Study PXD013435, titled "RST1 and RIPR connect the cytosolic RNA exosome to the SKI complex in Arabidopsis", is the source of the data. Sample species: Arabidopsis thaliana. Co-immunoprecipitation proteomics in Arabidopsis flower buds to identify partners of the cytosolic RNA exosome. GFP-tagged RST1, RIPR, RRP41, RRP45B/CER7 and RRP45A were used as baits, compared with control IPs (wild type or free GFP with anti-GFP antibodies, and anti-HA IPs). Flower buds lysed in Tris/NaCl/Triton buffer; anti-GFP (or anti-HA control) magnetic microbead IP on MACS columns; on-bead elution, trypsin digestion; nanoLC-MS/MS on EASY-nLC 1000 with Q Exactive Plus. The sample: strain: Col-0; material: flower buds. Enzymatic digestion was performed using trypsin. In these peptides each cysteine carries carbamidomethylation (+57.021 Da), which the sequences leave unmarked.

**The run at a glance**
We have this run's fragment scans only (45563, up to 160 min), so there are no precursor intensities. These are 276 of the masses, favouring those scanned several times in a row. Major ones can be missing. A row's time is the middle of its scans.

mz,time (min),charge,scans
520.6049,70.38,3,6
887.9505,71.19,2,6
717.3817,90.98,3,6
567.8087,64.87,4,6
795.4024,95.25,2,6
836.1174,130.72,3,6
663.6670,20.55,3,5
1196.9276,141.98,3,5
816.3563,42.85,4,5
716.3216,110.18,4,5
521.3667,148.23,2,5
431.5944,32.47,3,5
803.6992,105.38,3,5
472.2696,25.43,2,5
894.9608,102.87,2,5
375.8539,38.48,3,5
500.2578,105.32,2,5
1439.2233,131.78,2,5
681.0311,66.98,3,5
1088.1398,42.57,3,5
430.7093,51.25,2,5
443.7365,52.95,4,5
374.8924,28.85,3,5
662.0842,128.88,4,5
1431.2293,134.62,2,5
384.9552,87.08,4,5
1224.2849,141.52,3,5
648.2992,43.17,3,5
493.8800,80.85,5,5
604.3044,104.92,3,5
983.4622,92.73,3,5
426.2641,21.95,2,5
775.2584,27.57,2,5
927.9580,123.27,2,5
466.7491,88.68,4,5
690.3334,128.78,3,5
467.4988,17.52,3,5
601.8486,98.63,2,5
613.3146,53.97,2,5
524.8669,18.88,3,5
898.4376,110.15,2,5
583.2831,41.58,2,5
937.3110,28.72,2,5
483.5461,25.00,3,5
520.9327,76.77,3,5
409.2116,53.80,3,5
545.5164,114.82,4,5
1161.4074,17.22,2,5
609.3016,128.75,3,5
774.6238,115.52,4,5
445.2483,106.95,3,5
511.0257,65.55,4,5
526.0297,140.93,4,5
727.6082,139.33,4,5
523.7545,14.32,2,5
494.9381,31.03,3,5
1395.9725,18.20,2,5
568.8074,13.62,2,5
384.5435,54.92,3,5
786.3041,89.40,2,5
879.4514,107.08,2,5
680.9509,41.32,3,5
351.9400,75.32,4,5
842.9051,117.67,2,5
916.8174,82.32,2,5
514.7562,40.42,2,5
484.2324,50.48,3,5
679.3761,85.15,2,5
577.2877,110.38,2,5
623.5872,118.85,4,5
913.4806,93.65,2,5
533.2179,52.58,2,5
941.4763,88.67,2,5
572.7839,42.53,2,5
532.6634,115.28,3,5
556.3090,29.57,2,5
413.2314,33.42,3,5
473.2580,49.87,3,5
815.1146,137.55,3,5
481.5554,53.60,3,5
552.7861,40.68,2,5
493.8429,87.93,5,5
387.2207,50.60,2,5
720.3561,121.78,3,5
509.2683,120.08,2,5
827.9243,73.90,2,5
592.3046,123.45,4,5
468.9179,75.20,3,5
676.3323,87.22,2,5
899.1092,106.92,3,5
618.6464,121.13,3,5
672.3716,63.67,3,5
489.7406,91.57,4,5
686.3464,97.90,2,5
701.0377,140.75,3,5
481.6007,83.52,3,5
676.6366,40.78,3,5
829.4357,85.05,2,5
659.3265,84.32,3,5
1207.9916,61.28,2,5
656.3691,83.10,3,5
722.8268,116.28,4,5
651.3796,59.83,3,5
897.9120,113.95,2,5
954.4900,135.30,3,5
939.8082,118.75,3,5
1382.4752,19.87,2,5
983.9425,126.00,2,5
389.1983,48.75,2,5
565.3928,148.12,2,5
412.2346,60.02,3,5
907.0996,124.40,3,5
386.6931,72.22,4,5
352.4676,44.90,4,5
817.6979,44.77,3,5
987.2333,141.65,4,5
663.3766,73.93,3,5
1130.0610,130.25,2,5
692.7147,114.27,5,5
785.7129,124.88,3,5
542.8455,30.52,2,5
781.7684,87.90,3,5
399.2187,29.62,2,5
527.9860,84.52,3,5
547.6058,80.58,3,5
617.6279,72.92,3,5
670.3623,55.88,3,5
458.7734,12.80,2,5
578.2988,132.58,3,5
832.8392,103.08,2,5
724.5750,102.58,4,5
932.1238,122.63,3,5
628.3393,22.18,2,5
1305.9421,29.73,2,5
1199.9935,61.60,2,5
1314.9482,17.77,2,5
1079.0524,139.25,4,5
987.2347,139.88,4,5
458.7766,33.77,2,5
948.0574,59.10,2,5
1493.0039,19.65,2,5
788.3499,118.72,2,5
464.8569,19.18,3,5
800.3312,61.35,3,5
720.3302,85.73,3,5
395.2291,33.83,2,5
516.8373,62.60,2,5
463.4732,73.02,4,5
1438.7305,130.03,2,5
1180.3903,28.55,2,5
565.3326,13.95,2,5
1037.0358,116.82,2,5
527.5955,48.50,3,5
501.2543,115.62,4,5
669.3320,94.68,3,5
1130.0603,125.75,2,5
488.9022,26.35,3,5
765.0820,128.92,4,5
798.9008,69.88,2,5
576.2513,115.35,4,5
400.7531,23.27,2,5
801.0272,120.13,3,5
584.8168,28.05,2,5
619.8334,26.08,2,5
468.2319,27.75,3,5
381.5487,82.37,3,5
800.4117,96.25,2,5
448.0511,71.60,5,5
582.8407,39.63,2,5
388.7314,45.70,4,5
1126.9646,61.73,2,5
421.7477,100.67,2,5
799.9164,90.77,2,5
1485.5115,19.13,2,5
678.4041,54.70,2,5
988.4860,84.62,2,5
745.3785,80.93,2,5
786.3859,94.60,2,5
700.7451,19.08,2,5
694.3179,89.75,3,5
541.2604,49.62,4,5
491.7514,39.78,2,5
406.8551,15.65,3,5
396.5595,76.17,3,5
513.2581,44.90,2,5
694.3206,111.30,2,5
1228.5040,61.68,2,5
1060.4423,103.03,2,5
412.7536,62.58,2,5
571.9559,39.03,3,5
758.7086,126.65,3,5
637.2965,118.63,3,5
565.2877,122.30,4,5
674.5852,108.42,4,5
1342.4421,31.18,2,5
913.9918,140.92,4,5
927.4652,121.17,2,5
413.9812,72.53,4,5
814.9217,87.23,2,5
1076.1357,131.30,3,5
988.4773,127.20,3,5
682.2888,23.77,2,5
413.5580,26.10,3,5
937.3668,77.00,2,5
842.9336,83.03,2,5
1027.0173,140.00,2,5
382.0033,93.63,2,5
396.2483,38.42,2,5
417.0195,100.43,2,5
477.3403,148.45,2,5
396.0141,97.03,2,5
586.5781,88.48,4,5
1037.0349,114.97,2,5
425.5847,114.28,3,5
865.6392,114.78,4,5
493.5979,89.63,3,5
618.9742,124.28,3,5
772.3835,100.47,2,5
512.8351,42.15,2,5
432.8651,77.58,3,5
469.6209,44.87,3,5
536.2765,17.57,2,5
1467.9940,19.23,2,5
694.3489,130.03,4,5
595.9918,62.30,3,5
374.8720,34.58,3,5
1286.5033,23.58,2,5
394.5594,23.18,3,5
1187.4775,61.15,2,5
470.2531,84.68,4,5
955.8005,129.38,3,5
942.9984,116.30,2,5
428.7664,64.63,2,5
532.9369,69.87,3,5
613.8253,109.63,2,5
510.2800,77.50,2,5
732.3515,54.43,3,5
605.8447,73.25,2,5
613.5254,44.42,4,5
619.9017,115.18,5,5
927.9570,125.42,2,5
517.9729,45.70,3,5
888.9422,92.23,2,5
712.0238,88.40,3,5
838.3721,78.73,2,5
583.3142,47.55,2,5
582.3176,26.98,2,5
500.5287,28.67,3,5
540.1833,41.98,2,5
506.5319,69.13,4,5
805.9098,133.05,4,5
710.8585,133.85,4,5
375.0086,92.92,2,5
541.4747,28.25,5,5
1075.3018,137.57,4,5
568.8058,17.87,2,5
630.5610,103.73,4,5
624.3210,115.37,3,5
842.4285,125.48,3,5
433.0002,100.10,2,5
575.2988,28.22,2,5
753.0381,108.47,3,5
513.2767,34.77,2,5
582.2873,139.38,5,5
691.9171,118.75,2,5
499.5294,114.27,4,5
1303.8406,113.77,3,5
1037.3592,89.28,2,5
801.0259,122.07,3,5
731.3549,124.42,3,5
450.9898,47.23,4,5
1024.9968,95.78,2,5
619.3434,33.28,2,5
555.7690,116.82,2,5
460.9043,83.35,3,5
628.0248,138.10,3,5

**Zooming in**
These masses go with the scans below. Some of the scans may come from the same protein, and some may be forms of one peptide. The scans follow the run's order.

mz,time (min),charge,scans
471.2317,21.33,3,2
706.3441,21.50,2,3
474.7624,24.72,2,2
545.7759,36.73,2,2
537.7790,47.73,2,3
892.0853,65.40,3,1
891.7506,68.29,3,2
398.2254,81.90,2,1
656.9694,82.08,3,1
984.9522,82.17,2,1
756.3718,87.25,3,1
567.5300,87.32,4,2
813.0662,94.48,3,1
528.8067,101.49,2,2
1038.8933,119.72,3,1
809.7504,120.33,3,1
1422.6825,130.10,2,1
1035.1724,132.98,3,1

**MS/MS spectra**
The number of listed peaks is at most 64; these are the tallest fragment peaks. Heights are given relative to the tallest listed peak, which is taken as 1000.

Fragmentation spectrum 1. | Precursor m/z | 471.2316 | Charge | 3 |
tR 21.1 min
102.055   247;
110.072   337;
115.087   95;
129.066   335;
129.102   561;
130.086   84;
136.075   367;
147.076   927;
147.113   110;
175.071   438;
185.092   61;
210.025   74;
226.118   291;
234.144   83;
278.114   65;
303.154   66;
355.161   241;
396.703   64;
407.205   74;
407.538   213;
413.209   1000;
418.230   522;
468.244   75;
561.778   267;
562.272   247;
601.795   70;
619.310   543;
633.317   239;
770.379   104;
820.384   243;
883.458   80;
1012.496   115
Matched peaks: 102.055 [imm E], 110.072 [imm H], 129.102 [y1-H2O], 130.086 [y1-NH3], 147.076 [a2], 147.113 [y1], 175.071 [b2], 185.092 [internal SP], 226.118 [internal PQ], 234.144 [y2], 355.161 [internal PQE], 413.209 [y11³⁺], 418.230 [y4], 468.244 [internal PQEI], 561.778 [y10-H2O²⁺], 562.272 [y10-NH3²⁺], 619.310 [y11²⁺], 633.317 [y6], 770.379 [y7], 883.458 [y8], 1012.496 [y9]
Suggested sequence: SSPQEIHSQPSSK [secure]
Source protein: Double-stranded RNA-binding protein 4 (DBR4, Q8H1D4)

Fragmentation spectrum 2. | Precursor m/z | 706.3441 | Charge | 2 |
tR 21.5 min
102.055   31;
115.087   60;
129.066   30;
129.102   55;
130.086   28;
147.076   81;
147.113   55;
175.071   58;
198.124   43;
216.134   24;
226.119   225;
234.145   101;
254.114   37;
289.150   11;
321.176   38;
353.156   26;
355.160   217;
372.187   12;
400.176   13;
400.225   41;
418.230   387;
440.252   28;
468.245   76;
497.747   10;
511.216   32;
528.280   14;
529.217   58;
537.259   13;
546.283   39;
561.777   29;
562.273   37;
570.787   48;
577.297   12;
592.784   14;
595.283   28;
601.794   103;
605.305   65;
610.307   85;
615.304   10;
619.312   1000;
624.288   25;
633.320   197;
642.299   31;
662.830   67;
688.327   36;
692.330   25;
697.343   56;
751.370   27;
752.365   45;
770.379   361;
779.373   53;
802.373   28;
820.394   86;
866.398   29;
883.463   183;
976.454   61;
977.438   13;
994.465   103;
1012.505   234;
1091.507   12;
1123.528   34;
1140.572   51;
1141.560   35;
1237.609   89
The same neutral mass as scan 1, in a different charge state and at about the same time. Recurring here: that scan's y1, y2, y4, y6, y7, y8, y9 and y11²⁺.
Matched peaks: 102.055 [imm E], 129.102 [y1-H2O], 130.086 [y1-NH3], 147.076 [a2], 147.113 [y1], 175.071 [b2], 198.124 [internal PQ-CO], 216.134 [y2-H2O], 226.119 [internal PQ], 234.145 [y2], 254.114 [b3-H2O], 321.176 [y3], 353.156 [internal HSQ], 355.160 [internal PQE], 372.187 [a4], 400.176 [b4], 400.225 [y4-H2O], 418.230 [y4], 468.245 [internal PQEI], 497.747 [y9-H2O²⁺], 511.216 [b5-H2O], 528.280 [y5-H2O], 529.217 [b5], 537.259 [b10-H2O²⁺], 546.283 [y5], 561.777 [y10-H2O²⁺], 562.273 [y10-NH3²⁺], 570.787 [y10²⁺], 605.305 [internal PQEIH], 610.307 [y11-H2O²⁺], 615.304 [y6-H2O], 619.312 [y11²⁺], 633.320 [y6], 642.299 [b6], 662.830 [y12²⁺], 697.343 [parent-H2O²⁺], 751.370 [a7], 752.365 [y7-H2O], 770.379 [y7], 779.373 [b7], 866.398 [b8], 883.463 [y8], 976.454 [b9-H2O], 977.438 [b9-NH3], 994.465 [b9], 1012.505 [y9], 1091.507 [b10], 1123.528 [y10-NH3], 1140.572 [y10], 1237.609 [y11]
Suggested sequence: SSPQEIHSQPSSK [secure]
Source protein: Double-stranded RNA-binding protein 4 (DBR4, Q8H1D4)

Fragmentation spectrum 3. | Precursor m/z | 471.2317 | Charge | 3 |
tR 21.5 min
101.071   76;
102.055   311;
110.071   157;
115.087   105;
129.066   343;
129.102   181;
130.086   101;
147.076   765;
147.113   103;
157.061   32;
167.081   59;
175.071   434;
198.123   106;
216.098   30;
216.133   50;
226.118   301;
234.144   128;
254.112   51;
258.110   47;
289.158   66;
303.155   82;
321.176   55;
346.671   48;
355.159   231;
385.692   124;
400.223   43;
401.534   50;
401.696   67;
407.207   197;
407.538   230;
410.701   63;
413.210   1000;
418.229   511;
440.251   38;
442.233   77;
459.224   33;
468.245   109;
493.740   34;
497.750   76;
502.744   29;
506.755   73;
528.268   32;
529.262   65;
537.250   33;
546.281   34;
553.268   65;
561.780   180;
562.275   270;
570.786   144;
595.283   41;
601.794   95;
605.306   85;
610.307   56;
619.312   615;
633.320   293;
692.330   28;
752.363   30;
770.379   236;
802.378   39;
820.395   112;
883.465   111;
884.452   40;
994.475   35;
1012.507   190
Same precursor as scan 1 and at about the same time. Recurring here: that scan's y2, y4, y6, y7, y8, y9, y11²⁺ and y11³⁺.
Matched peaks: 101.071 [imm Q], 102.055 [imm E], 110.071 [imm H], 129.102 [y1-H2O], 130.086 [y1-NH3], 147.076 [a2], 147.113 [y1], 157.061 [b2-H2O], 175.071 [b2], 198.123 [internal PQ-CO], 216.098 [internal SQ], 216.133 [y2-H2O], 226.118 [internal PQ], 234.144 [y2], 254.112 [b3-H2O], 258.110 [internal QE], 321.176 [y3], 355.159 [internal PQE], 385.692 [y7²⁺], 400.223 [y4-H2O], 413.210 [y11³⁺], 418.229 [y4], 442.233 [y8²⁺], 468.245 [internal PQEI], 497.750 [y9-H2O²⁺], 506.755 [y9²⁺], 529.262 [y5-NH3], 537.250 [b10-H2O²⁺], 546.281 [y5], 561.780 [y10-H2O²⁺], 562.275 [y10-NH3²⁺], 570.786 [y10²⁺], 605.306 [internal PQEIH], 610.307 [y11-H2O²⁺], 619.312 [y11²⁺], 633.320 [y6], 752.363 [y7-H2O], 770.379 [y7], 883.465 [y8], 1012.507 [y9]
Suggested sequence: SSPQEIHSQPSSK [secure]
Source protein: Double-stranded RNA-binding protein 4 (DBR4, Q8H1D4)

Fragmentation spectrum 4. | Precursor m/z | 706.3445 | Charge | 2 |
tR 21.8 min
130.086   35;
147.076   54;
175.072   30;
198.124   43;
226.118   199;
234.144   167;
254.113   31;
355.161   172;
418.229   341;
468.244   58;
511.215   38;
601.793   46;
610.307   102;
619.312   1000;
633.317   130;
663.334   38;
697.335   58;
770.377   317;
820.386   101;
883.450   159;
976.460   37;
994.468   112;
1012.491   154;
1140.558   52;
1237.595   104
Same precursor as scan 2 and at about the same time. The peaks in common include that scan's y4, y6, y7, y8, y9, y10, y11 and y11²⁺.
Matched peaks: 130.086 [y1-NH3], 147.076 [a2], 175.072 [b2], 198.124 [internal PQ-CO], 226.118 [internal PQ], 234.144 [y2], 254.113 [b3-H2O], 355.161 [internal PQE], 418.229 [y4], 468.244 [internal PQEI], 511.215 [b5-H2O], 610.307 [y11-H2O²⁺], 619.312 [y11²⁺], 633.317 [y6], 697.335 [parent-H2O²⁺], 770.377 [y7], 883.450 [y8], 976.460 [b9-H2O], 994.468 [b9], 1012.491 [y9], 1140.558 [y10], 1237.595 [y11]
Suggested sequence: SSPQEIHSQPSSK [secure]
Source protein: Double-stranded RNA-binding protein 4 (DBR4, Q8H1D4)

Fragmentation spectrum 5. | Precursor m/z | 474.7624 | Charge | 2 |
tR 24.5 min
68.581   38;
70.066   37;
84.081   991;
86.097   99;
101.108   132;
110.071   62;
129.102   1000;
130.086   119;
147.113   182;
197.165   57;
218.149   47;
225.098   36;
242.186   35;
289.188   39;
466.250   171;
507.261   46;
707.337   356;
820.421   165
Matched peaks: 84.081 [imm K-NH3], 86.097 [imm L/I], 101.108 [a1], 129.102 [y1-H2O], 130.086 [y1-NH3], 147.113 [y1], 218.149 [y2], 242.186 [b2], 289.188 [y3], 466.250 [parent-NH3²⁺], 507.261 [y5], 707.337 [y7], 820.421 [y8]
Suggested sequence: KLAEMSAAK [secure]
Source protein: Double-stranded RNA-binding protein 4 (DBR4, Q8H1D4)

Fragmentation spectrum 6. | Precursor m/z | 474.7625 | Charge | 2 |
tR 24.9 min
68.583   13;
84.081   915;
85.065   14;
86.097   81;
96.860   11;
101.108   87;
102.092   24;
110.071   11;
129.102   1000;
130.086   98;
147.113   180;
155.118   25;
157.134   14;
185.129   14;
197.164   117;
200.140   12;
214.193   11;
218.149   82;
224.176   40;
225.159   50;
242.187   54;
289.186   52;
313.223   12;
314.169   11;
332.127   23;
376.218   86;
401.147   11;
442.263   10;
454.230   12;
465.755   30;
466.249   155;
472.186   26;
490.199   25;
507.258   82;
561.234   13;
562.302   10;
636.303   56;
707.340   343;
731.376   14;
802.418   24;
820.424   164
Same precursor as scan 5 and at about the same time. Recurring here: that scan's b2, y1, y2, y3, y5, y7 and y8.
Matched peaks: 84.081 [imm K-NH3], 86.097 [imm L/I], 101.108 [a1], 129.102 [y1-H2O], 130.086 [y1-NH3], 147.113 [y1], 157.134 [internal LA-CO], 185.129 [internal LA], 200.140 [y2-H2O], 214.193 [a2], 218.149 [y2], 224.176 [b2-H2O], 225.159 [b2-NH3], 242.187 [b2], 289.186 [y3], 313.223 [b3], 314.169 [internal LAE], 332.127 [internal AEM], 376.218 [y4], 442.263 [b4], 465.755 [parent-H2O²⁺], 466.249 [parent-NH3²⁺], 507.258 [y5], 636.303 [y6], 707.340 [y7], 731.376 [b7], 802.418 [b8], 820.424 [y8]
Suggested sequence: KLAEMSAAK [secure]
Source protein: Double-stranded RNA-binding protein 4 (DBR4, Q8H1D4)

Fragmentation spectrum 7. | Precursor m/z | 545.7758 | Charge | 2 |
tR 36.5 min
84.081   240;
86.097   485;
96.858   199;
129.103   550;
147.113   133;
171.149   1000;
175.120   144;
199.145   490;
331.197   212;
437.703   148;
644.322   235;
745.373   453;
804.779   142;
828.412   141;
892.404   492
Matched peaks: 84.081 [imm K-NH3], 129.103 [y1-H2O], 147.113 [y1], 171.149 [a2], 199.145 [b2], 331.197 [y3], 437.703 [y8-H2O²⁺], 644.322 [y6], 745.373 [y7], 828.412 [y8-CH4SO], 892.404 [y8]
Suggested sequence: VVM(ox)TPDTPSK [secure]
Source protein: Double-stranded RNA-binding protein 4 (DBR4, Q8H1D4)

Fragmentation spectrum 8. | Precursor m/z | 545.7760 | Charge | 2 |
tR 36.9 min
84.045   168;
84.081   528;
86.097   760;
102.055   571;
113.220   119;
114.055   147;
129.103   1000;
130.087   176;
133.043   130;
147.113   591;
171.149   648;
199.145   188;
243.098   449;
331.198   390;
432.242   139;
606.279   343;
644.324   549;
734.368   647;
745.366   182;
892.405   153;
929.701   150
Same precursor as scan 7 and at about the same time. Recurring here: that scan's b2, y1, y3, y6, y7 and y8.
Matched peaks: 84.081 [imm K-NH3], 129.103 [y1-H2O], 130.087 [y1-NH3], 147.113 [y1], 171.149 [a2], 199.145 [b2], 331.198 [y3], 432.242 [y4], 644.324 [y6], 745.366 [y7], 892.405 [y8]
Suggested sequence: VVM(ox)TPDTPSK [secure]
Source protein: Double-stranded RNA-binding protein 4 (DBR4, Q8H1D4)

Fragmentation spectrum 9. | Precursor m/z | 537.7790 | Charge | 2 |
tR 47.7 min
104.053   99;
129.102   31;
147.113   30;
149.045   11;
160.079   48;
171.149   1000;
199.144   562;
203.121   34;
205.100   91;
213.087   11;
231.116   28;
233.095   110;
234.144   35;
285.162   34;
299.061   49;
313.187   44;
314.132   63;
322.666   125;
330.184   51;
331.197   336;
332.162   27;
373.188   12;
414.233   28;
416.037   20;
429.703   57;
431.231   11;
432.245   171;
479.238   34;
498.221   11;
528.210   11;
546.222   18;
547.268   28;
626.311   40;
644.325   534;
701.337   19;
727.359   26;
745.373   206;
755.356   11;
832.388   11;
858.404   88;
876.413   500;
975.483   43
Against scan 7, this peptide measures about 15.99 Da lighter. Shared peaks include scan 7's b2, y1, y3, y6 and y7. Moved by the same mass: scan 7's y8 to 876.413.
Matched peaks: 104.053 [imm M], 129.102 [y1-H2O], 147.113 [y1], 171.149 [a2], 199.144 [b2], 203.121 [internal VM-CO], 205.100 [internal MT-CO], 213.087 [internal PD], 231.116 [internal VM], 233.095 [internal MT], 234.144 [y2], 313.187 [y3-H2O], 314.132 [internal TPD], 322.666 [y6²⁺], 330.184 [b3], 331.197 [y3], 332.162 [internal VMT], 373.188 [y7²⁺], 414.233 [y4-H2O], 429.703 [y8-H2O²⁺], 431.231 [b4], 432.245 [y4], 479.238 [y9-H2O²⁺], 498.221 [internal PDTPS], 547.268 [y5], 626.311 [y6-H2O], 644.325 [y6], 727.359 [y7-H2O], 745.373 [y7], 858.404 [y8-H2O], 876.413 [y8], 975.483 [y9]
Suggested sequence: VVMTPDTPSK [secure]
Source protein: Double-stranded RNA-binding protein 4 (DBR4, Q8H1D4)

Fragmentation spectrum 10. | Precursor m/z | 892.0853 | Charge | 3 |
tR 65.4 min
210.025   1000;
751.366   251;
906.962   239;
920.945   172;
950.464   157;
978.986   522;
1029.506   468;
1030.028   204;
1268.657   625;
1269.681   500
Matched peaks: 751.366 [y13²⁺], 906.962 [y16²⁺], 950.464 [y17²⁺], 978.986 [y18²⁺], 1029.506 [y19²⁺]
Suggested sequence: N(deam)GNSNQTGSPTLPSERQEDVNSNVK picked at isotope +1 [uncertain] / NGN(deam)SNQTGSPTLPSERQEDVNSNVK picked at isotope +1 [outside chance]
Source protein: Double-stranded RNA-binding protein 4 (DBR4, Q8H1D4), if the peptide is right

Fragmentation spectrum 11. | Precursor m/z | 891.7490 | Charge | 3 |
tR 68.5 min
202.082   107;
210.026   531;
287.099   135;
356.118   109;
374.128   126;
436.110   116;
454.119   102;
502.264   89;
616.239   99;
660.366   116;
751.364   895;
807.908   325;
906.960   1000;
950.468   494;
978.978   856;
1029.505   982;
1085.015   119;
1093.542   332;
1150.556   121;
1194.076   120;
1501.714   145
Matched peaks: 202.082 [internal NS], 287.099 [b3], 356.118 [b4-H2O], 374.128 [b4], 616.239 [b6], 660.366 [y6], 751.364 [y13²⁺], 807.908 [y14²⁺], 906.960 [y16²⁺], 950.468 [y17²⁺], 978.978 [y18²⁺], 1029.505 [y19²⁺], 1085.015 [y20-NH3²⁺], 1093.542 [y20²⁺], 1150.556 [y21²⁺], 1194.076 [y22²⁺], 1501.714 [y13]
Suggested sequence: N(deam)GNSNQTGSPTLPSERQEDVNSNVK [probable]
Source protein: Double-stranded RNA-binding protein 4 (DBR4, Q8H1D4)

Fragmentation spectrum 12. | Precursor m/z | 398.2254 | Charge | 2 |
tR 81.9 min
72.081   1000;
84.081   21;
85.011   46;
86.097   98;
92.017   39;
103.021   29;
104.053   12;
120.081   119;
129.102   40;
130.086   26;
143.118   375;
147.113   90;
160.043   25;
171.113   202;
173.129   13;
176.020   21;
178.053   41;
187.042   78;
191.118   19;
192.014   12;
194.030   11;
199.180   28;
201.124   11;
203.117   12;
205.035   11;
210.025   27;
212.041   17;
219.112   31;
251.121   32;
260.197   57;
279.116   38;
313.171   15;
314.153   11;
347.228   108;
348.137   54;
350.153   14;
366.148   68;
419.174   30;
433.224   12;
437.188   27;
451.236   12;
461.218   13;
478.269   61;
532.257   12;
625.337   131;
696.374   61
Matched peaks: 72.081 [imm V], 84.081 [imm K-NH3], 86.097 [imm L/I], 104.053 [imm M], 120.081 [imm F], 129.102 [y1-H2O], 130.086 [y1-NH3], 143.118 [a2], 147.113 [y1], 171.113 [b2], 173.129 [internal SI-CO], 191.118 [internal AF-CO], 201.124 [internal SI], 219.112 [internal AF], 251.121 [internal FM-CO], 260.197 [y2], 279.116 [internal FM], 313.171 [y5²⁺], 347.228 [y3], 348.137 [internal FMS-H2O], 350.153 [internal AFM], 366.148 [internal FMS], 437.188 [internal AFMS], 478.269 [y4], 625.337 [y5], 696.374 [y6]
Suggested sequence: VAFMSIK [secure]
Source protein: Double-stranded RNA-binding protein 4 (DBR4, Q8H1D4)

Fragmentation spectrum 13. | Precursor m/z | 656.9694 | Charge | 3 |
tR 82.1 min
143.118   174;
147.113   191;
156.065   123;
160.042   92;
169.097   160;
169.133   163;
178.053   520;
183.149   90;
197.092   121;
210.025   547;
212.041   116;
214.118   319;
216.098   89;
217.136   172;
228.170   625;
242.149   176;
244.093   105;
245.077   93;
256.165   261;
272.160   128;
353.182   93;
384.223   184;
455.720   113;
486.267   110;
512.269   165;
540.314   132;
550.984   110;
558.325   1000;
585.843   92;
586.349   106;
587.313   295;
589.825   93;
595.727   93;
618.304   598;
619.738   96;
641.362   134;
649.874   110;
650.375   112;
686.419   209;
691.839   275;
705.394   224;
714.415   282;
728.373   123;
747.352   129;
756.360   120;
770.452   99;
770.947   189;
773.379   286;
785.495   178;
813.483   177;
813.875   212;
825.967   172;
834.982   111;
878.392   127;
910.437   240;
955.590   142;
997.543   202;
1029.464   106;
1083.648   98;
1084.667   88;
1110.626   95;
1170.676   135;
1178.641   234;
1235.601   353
Matched peaks: 147.113 [y1], 197.092 [b2-NH3], 214.118 [b2], 455.720 [y9²⁺], 512.269 [y10²⁺], 587.313 [y6], 618.304 [y12²⁺], 691.839 [y13²⁺], 747.352 [y14-H2O²⁺], 756.360 [y14²⁺], 773.379 [y8], 813.875 [y15²⁺], 878.392 [y16²⁺], 910.437 [y9], 1235.601 [y12]
Suggested sequence: VNEDEFPDLHDAPASNAK [secure]
Source protein: Double-stranded RNA-binding protein 4 (DBR4, Q8H1D4)

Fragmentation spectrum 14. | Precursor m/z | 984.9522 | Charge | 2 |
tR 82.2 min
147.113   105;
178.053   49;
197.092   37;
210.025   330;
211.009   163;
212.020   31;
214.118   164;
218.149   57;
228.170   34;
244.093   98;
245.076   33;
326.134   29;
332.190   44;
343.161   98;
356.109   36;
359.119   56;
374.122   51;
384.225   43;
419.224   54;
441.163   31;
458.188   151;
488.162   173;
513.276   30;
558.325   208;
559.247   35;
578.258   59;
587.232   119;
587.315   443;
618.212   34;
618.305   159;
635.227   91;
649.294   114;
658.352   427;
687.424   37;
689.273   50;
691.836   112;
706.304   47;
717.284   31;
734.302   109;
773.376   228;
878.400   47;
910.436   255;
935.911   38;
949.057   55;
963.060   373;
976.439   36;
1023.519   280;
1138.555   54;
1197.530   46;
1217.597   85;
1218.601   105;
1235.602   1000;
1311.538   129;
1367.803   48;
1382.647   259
The same neutral mass as scan 13, at another charge and at about the same time. Recurring here: scan 13's y1, y6, y8, y9, y12, y12²⁺, y13²⁺ and y16²⁺.
Matched peaks: 147.113 [y1], 197.092 [b2-NH3], 214.118 [b2], 218.149 [y2], 244.093 [internal NE], 245.076 [internal ED], 326.134 [b3-NH3], 332.190 [y3], 343.161 [b3], 359.119 [internal NED], 419.224 [y4], 441.163 [b4-NH3], 458.188 [b4], 488.162 [internal NEDE], 578.258 [internal PDLHD], 587.232 [b5], 587.315 [y6], 618.305 [y12²⁺], 649.294 [internal PDLHDA], 658.352 [y7], 691.836 [y13²⁺], 706.304 [a6], 734.302 [b6], 773.376 [y8], 878.400 [y16²⁺], 910.436 [y9], 976.439 [parent-NH3²⁺], 1023.519 [y10], 1138.555 [y11], 1217.597 [y12-H2O], 1218.601 [y12-H2O+i], 1235.602 [y12], 1311.538 [b11]
Suggested sequence: VNEDEFPDLHDAPASNAK [secure]
Source protein: Double-stranded RNA-binding protein 4 (DBR4, Q8H1D4)

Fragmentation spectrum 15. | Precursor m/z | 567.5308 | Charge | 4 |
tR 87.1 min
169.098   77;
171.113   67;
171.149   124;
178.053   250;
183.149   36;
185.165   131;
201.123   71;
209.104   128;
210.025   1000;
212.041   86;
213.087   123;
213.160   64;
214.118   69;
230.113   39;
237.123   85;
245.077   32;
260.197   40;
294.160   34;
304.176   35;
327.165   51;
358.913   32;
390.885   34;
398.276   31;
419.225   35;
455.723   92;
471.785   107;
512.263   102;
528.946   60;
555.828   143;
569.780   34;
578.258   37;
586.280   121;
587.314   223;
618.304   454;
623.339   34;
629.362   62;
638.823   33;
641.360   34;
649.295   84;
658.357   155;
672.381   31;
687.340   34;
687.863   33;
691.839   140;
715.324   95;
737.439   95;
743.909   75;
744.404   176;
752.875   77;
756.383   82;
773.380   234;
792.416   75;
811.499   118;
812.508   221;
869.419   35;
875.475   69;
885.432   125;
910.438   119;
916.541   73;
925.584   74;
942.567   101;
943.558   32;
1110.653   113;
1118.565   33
Against scan 14, this peptide measures about 298.20 Da heavier. The peaks in common include that scan's y4, y6, y7, y8, y9, y12²⁺ and y13²⁺. Moved by the same mass: scan 14's b3 to 641.360 (b6 here), b4 to 756.383 (b7 here), b5 to 885.432 (b8 here).
Matched peaks: 171.113 [b2], 201.123 [y2-NH3], 237.123 [y5-NH3²⁺], 294.160 [y6²⁺], 327.165 [internal APAS], 398.276 [b4], 419.225 [y4], 455.723 [y9²⁺], 512.263 [y10²⁺], 569.780 [y11²⁺], 578.258 [internal PDLHD], 587.314 [y6], 618.304 [y12²⁺], 641.360 [b6], 649.295 [internal PDLHDA], 658.357 [y7], 691.839 [y13²⁺], 756.383 [b7], 773.380 [y8], 885.432 [b8], 910.438 [y9]
Suggested sequence: GIKVNEDEFPDLHDAPASNAK [secure]
Source protein: Double-stranded RNA-binding protein 4 (DBR4, Q8H1D4)

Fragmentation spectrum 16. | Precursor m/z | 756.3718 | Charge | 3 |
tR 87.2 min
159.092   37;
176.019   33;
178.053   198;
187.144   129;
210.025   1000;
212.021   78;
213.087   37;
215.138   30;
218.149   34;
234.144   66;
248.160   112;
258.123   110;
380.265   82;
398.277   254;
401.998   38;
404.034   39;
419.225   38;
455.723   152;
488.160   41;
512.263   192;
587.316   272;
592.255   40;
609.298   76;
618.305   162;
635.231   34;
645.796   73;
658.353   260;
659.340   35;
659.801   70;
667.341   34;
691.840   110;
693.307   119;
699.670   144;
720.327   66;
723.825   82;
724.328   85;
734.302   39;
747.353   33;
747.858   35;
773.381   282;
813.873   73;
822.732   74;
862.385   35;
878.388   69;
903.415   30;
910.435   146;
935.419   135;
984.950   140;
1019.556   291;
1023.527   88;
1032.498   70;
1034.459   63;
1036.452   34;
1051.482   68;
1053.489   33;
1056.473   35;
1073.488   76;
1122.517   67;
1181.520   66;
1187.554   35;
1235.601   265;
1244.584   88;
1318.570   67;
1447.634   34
Same neutral mass as scan 15, at another charge and at about the same time. Shared peaks include that scan's y6, y7, y8, y9, y9²⁺, y10²⁺, y12²⁺ and y13²⁺.
Matched peaks: 213.087 [internal PD], 218.149 [y2], 380.265 [b4-H2O], 398.277 [b4], 419.225 [y4], 455.723 [y9²⁺], 488.160 [internal NEDE], 512.263 [y10²⁺], 587.316 [y6], 609.298 [y12-H2O²⁺], 618.305 [y12²⁺], 658.353 [y7], 691.840 [y13²⁺], 699.670 [y19³⁺], 747.353 [y14-H2O²⁺], 747.858 [b13²⁺], 773.381 [y8], 813.873 [y15²⁺], 878.388 [y16²⁺], 910.435 [y9], 935.419 [y17²⁺], 984.950 [y18²⁺], 1023.527 [y10], 1032.498 [b9], 1235.601 [y12], 1244.584 [b11]
Suggested sequence: GIKVNEDEFPDLHDAPASNAK [secure]
Source protein: Double-stranded RNA-binding protein 4 (DBR4, Q8H1D4)

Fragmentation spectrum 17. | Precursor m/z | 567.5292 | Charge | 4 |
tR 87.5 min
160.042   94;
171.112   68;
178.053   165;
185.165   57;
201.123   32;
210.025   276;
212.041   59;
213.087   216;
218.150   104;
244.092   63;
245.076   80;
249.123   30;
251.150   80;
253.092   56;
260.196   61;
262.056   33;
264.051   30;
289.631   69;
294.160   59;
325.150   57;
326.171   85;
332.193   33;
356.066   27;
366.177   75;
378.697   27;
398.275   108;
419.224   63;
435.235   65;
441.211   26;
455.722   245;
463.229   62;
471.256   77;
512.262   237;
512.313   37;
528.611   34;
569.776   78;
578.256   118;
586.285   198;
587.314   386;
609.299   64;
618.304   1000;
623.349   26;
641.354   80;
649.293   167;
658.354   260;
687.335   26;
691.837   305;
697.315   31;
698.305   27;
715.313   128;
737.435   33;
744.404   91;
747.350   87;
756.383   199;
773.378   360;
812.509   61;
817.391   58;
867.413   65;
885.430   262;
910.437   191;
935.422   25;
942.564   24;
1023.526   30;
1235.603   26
Same neutral mass as scan 16, in a different charge state and at about the same time. The peaks in common include that scan's y9, y9²⁺, y10, y10²⁺, y12, y12²⁺, y13²⁺ and y17²⁺.
Matched peaks: 171.112 [b2], 201.123 [y2-NH3], 213.087 [internal PD], 218.150 [y2], 244.092 [internal NE], 245.076 [internal ED], 251.150 [internal LH], 253.092 [internal HD], 294.160 [y6²⁺], 326.171 [internal PDL], 332.193 [y3], 366.177 [internal DLH], 378.697 [b7²⁺], 398.275 [b4], 419.224 [y4], 441.211 [internal PASNA], 455.722 [y9²⁺], 463.229 [internal PDLH], 471.256 [internal KVNE], 512.262 [y10²⁺], 512.313 [b5], 569.776 [y11²⁺], 578.256 [internal PDLHD], 587.314 [y6], 609.299 [y12-H2O²⁺], 618.304 [y12²⁺], 623.349 [b6-H2O], 641.354 [b6], 649.293 [internal PDLHDA], 658.354 [y7], 691.837 [y13²⁺], 747.350 [y14-H2O²⁺], 756.383 [b7], 773.378 [y8], 867.413 [b8-H2O], 885.430 [b8], 910.437 [y9], 935.422 [y17²⁺], 1023.526 [y10], 1235.603 [y12]
Suggested sequence: GIKVNEDEFPDLHDAPASNAK [secure]
Source protein: Double-stranded RNA-binding protein 4 (DBR4, Q8H1D4)

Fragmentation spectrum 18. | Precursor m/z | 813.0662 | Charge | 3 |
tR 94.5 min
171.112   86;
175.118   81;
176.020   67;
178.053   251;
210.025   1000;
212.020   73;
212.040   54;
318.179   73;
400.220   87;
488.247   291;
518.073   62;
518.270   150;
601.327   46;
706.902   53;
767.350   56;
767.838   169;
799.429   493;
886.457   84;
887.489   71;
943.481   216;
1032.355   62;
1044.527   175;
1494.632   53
Matched peaks: 171.112 [b2], 175.118 [y1], 318.179 [b3], 400.220 [y7²⁺], 488.247 [y4], 601.327 [y5], 767.350 [b15-NH3²⁺], 799.429 [y7], 886.457 [y8], 943.481 [y9], 1044.527 [y10]
Suggested sequence: VAFMSIKN(deam)GNSNQTGSPTLPSER picked at isotope +1 [uncertain] / VAFMSIKNGN(deam)SNQTGSPTLPSER picked at isotope +1 [outside chance] / VAFMSIKNGNSN(deam)QTGSPTLPSER picked at isotope +1 [outside chance]
Source protein: Double-stranded RNA-binding protein 4 (DBR4, Q8H1D4)

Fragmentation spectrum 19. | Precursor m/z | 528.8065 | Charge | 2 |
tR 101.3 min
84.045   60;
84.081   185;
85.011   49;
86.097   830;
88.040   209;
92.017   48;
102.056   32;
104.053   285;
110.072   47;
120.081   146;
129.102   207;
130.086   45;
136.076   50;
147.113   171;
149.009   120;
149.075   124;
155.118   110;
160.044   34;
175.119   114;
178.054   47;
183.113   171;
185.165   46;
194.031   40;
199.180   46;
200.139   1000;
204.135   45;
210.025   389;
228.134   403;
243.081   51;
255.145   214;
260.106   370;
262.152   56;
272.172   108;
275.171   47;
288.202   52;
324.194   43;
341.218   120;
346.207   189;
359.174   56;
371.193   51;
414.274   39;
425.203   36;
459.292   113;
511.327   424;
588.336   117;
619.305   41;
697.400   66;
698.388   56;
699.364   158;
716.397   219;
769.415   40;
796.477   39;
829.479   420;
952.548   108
Matched peaks: 84.045 [imm E-H2O], 84.081 [imm K-NH3], 86.097 [imm L/I], 102.056 [imm E], 129.102 [y1-H2O], 130.086 [y1-NH3], 147.113 [y1], 200.139 [a2], 228.134 [b2], 275.171 [y2], 324.194 [b3-NH3], 341.218 [b3], 346.207 [y3], 371.193 [internal LQE], 459.292 [y4], 588.336 [y5], 698.388 [y6-H2O], 699.364 [y6-NH3], 716.397 [y6], 829.479 [y7]
Suggested sequence: NLLQEIAQK [secure]
Source protein: Double-stranded RNA-binding protein 4 (DBR4, Q8H1D4)

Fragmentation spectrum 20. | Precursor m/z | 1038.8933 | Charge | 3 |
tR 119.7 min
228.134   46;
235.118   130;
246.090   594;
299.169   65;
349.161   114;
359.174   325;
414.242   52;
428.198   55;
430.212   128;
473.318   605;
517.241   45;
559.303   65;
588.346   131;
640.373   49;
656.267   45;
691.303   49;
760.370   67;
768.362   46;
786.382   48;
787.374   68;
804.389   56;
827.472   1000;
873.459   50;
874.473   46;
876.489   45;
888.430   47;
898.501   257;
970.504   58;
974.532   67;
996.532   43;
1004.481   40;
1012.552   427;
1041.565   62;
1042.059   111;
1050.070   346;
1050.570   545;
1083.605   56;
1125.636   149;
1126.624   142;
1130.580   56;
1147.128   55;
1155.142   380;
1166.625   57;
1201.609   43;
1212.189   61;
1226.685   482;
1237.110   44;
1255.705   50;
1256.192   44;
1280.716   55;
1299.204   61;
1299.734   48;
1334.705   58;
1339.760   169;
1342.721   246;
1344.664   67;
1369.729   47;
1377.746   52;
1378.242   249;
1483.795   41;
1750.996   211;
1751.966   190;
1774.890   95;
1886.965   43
Matched peaks: 228.134 [internal NI], 235.118 [internal PH], 246.090 [b2], 299.169 [internal NIA], 349.161 [internal PHN], 359.174 [b3], 414.242 [y8²⁺], 430.212 [b4], 473.318 [y4], 517.241 [b5], 588.346 [y5], 691.303 [b7], 786.382 [b8-H2O], 787.374 [b8-NH3], 804.389 [b8], 827.472 [y8], 898.501 [y9], 1012.552 [y10], 1041.565 [y20-NH3²⁺], 1042.059 [b20-H2O²⁺], 1050.070 [y20²⁺], 1050.570 [y20²⁺+i], 1125.636 [y11], 1155.142 [y22²⁺], 1226.685 [y12], 1339.760 [y13], 1344.664 [b13-H2O], 1377.746 [y27²⁺], 1378.242 [y27²⁺+i], 1750.996 [y17], 1886.965 [b18]
Suggested sequence: MNIASSSLPIPHNPTNVITLNAPAAN(deam)GIKR picked at isotope +2 [favoured]
Source protein: Double-stranded RNA-binding protein 4 (DBR4, Q8H1D4), if the peptide is right

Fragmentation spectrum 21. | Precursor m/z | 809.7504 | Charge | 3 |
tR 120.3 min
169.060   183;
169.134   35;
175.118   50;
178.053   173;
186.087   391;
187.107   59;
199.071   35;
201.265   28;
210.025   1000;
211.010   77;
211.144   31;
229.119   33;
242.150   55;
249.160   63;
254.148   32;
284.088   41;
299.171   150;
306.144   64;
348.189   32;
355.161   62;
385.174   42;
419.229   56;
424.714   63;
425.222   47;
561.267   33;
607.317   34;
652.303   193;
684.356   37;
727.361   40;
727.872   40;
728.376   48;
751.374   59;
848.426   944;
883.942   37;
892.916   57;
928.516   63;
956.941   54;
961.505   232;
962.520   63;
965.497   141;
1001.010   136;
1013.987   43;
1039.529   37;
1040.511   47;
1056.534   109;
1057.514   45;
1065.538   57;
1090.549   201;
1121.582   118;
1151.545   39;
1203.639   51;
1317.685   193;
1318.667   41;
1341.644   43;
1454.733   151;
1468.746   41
Matched peaks: 169.060 [b2-NH3], 175.118 [y1], 186.087 [b2], 211.144 [internal LP], 242.150 [internal QL], 299.171 [b3], 306.144 [internal AYA], 348.189 [internal YAL], 419.229 [internal AYAL], 424.714 [y7²⁺], 652.303 [y5], 727.872 [y12²⁺], 728.376 [y12²⁺+i], 751.374 [y6], 848.426 [y7], 961.505 [y8], 965.497 [y16²⁺], 1001.010 [y17²⁺], 1056.534 [y18-NH3²⁺], 1090.549 [y9], 1121.582 [y19²⁺], 1203.639 [y10], 1317.685 [y11], 1454.733 [y12]
Suggested sequence: GQLQAYALQHNLELPVYANER [secure]
Source protein: Double-stranded RNA-binding protein 4 (DBR4, Q8H1D4)

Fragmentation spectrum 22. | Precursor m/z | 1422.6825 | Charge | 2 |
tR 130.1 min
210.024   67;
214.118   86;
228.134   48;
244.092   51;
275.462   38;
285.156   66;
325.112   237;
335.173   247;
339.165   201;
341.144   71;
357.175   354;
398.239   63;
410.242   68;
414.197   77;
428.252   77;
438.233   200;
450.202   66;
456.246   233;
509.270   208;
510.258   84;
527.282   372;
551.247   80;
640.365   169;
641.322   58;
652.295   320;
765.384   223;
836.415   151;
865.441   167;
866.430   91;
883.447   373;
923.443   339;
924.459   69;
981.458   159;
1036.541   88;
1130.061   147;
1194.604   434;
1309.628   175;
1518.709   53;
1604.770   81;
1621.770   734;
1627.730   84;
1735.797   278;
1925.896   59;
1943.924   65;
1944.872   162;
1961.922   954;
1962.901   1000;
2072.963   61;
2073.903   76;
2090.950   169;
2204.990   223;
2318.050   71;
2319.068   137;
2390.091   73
Matched peaks: 214.118 [internal NV], 228.134 [internal IN], 244.092 [internal NE], 285.156 [internal NVA], 335.173 [y3], 339.165 [b3-H2O], 341.144 [internal NEP], 357.175 [b3], 398.239 [internal INVA], 428.252 [a4], 438.233 [b4-H2O], 450.202 [y4], 456.246 [b4], 509.270 [b5-H2O], 510.258 [b5-NH3], 527.282 [b5], 551.247 [y5], 640.365 [b6], 652.295 [y6], 765.384 [y7], 836.415 [y8], 865.441 [b8-H2O], 866.430 [b8-NH3], 883.447 [b8], 923.443 [y9], 981.458 [y19²⁺], 1036.541 [y10], 1194.604 [y12], 1309.628 [y13], 1518.709 [b14-NH3], 1621.770 [y16], 1735.797 [y17], 1944.872 [y19-NH3], 1961.922 [y19], 2072.963 [y20-H2O], 2073.903 [y20-NH3], 2090.950 [y20], 2204.990 [y21], 2318.050 [y22], 2319.068 [y22+i]
Suggested sequence: EINVALNEPENPTNDGTLSALTTDGMK [secure]
Source protein: Double-stranded RNA-binding protein 4 (DBR4, Q8H1D4)

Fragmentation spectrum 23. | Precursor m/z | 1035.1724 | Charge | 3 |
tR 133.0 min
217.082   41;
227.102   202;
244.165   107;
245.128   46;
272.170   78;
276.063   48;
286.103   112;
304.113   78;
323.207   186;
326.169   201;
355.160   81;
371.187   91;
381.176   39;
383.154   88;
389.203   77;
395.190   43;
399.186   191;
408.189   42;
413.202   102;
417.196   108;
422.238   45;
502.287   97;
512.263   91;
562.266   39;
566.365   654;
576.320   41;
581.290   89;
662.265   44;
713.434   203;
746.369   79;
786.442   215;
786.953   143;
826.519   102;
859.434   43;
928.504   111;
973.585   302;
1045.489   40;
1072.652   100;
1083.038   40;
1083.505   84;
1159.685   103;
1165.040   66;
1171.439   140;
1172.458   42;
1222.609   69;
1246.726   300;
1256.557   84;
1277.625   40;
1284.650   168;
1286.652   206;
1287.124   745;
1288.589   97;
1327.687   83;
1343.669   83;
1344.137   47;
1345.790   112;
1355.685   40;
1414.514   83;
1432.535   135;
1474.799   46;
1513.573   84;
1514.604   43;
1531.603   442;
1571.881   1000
Matched peaks: 217.082 [b2], 286.103 [b3-H2O], 304.113 [b3], 389.203 [a4], 399.186 [b4-H2O], 417.196 [b4], 422.238 [y4], 512.263 [b5-H2O], 1083.038 [y22²⁺], 1277.625 [y25-H2O²⁺], 1284.650 [y12], 1355.685 [y13]
Suggested sequence: ESSLLPFYATATSGPSHAPTFTSTVEFAGK picked at isotope +2 [uncertain]
Source protein: Double-stranded RNA-binding protein 4 (DBR4, Q8H1D4), if the peptide is right

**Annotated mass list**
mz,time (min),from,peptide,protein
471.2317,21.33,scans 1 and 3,SSPQEIHSQPSSK,DBR4
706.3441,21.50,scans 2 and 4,SSPQEIHSQPSSK,DBR4
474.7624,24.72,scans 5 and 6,KLAEMSAAK,DBR4
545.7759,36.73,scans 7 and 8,VVM(ox)TPDTPSK,DBR4
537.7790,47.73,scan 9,VVMTPDTPSK,DBR4
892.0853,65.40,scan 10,N(deam)GNSNQTGSPTLPSERQEDVNSNVK picked at isotope +1 (only a guess),"DBR4, if the peptide is right"
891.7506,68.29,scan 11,N(deam)GNSNQTGSPTLPSERQEDVNSNVK,DBR4
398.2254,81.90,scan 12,VAFMSIK,DBR4
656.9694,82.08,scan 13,VNEDEFPDLHDAPASNAK,DBR4
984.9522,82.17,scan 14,VNEDEFPDLHDAPASNAK,DBR4
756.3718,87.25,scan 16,GIKVNEDEFPDLHDAPASNAK,DBR4
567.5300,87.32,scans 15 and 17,GIKVNEDEFPDLHDAPASNAK,DBR4
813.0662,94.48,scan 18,VAFMSIKN(deam)GNSNQTGSPTLPSER picked at isotope +1 (uncertain),DBR4
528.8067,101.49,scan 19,NLLQEIAQK,DBR4
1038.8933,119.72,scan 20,MNIASSSLPIPHNPTNVITLNAPAAN(deam)GIKR picked at isotope +2 (uncertain),"DBR4, if the peptide is right"
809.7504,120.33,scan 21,GQLQAYALQHNLELPVYANER,DBR4
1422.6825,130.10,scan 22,EINVALNEPENPTNDGTLSALTTDGMK,DBR4
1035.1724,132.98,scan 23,ESSLLPFYATATSGPSHAPTFTSTVEFAGK picked at isotope +2 (uncertain),"DBR4, if the peptide is right"

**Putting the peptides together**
- Scans 1, 2, 3, 4, 5, 6, 7, 8, 9, 11, 12, 13, 14, 15, 16, 17, 18, 19, 21 and 22: 11 peptides of Double-stranded RNA-binding protein 4 (DBR4, Q8H1D4). These scans cover residues 7-27, 85-93 and 134-245 of its 355 residues. Scans 10, 20 and 23 may belong here too.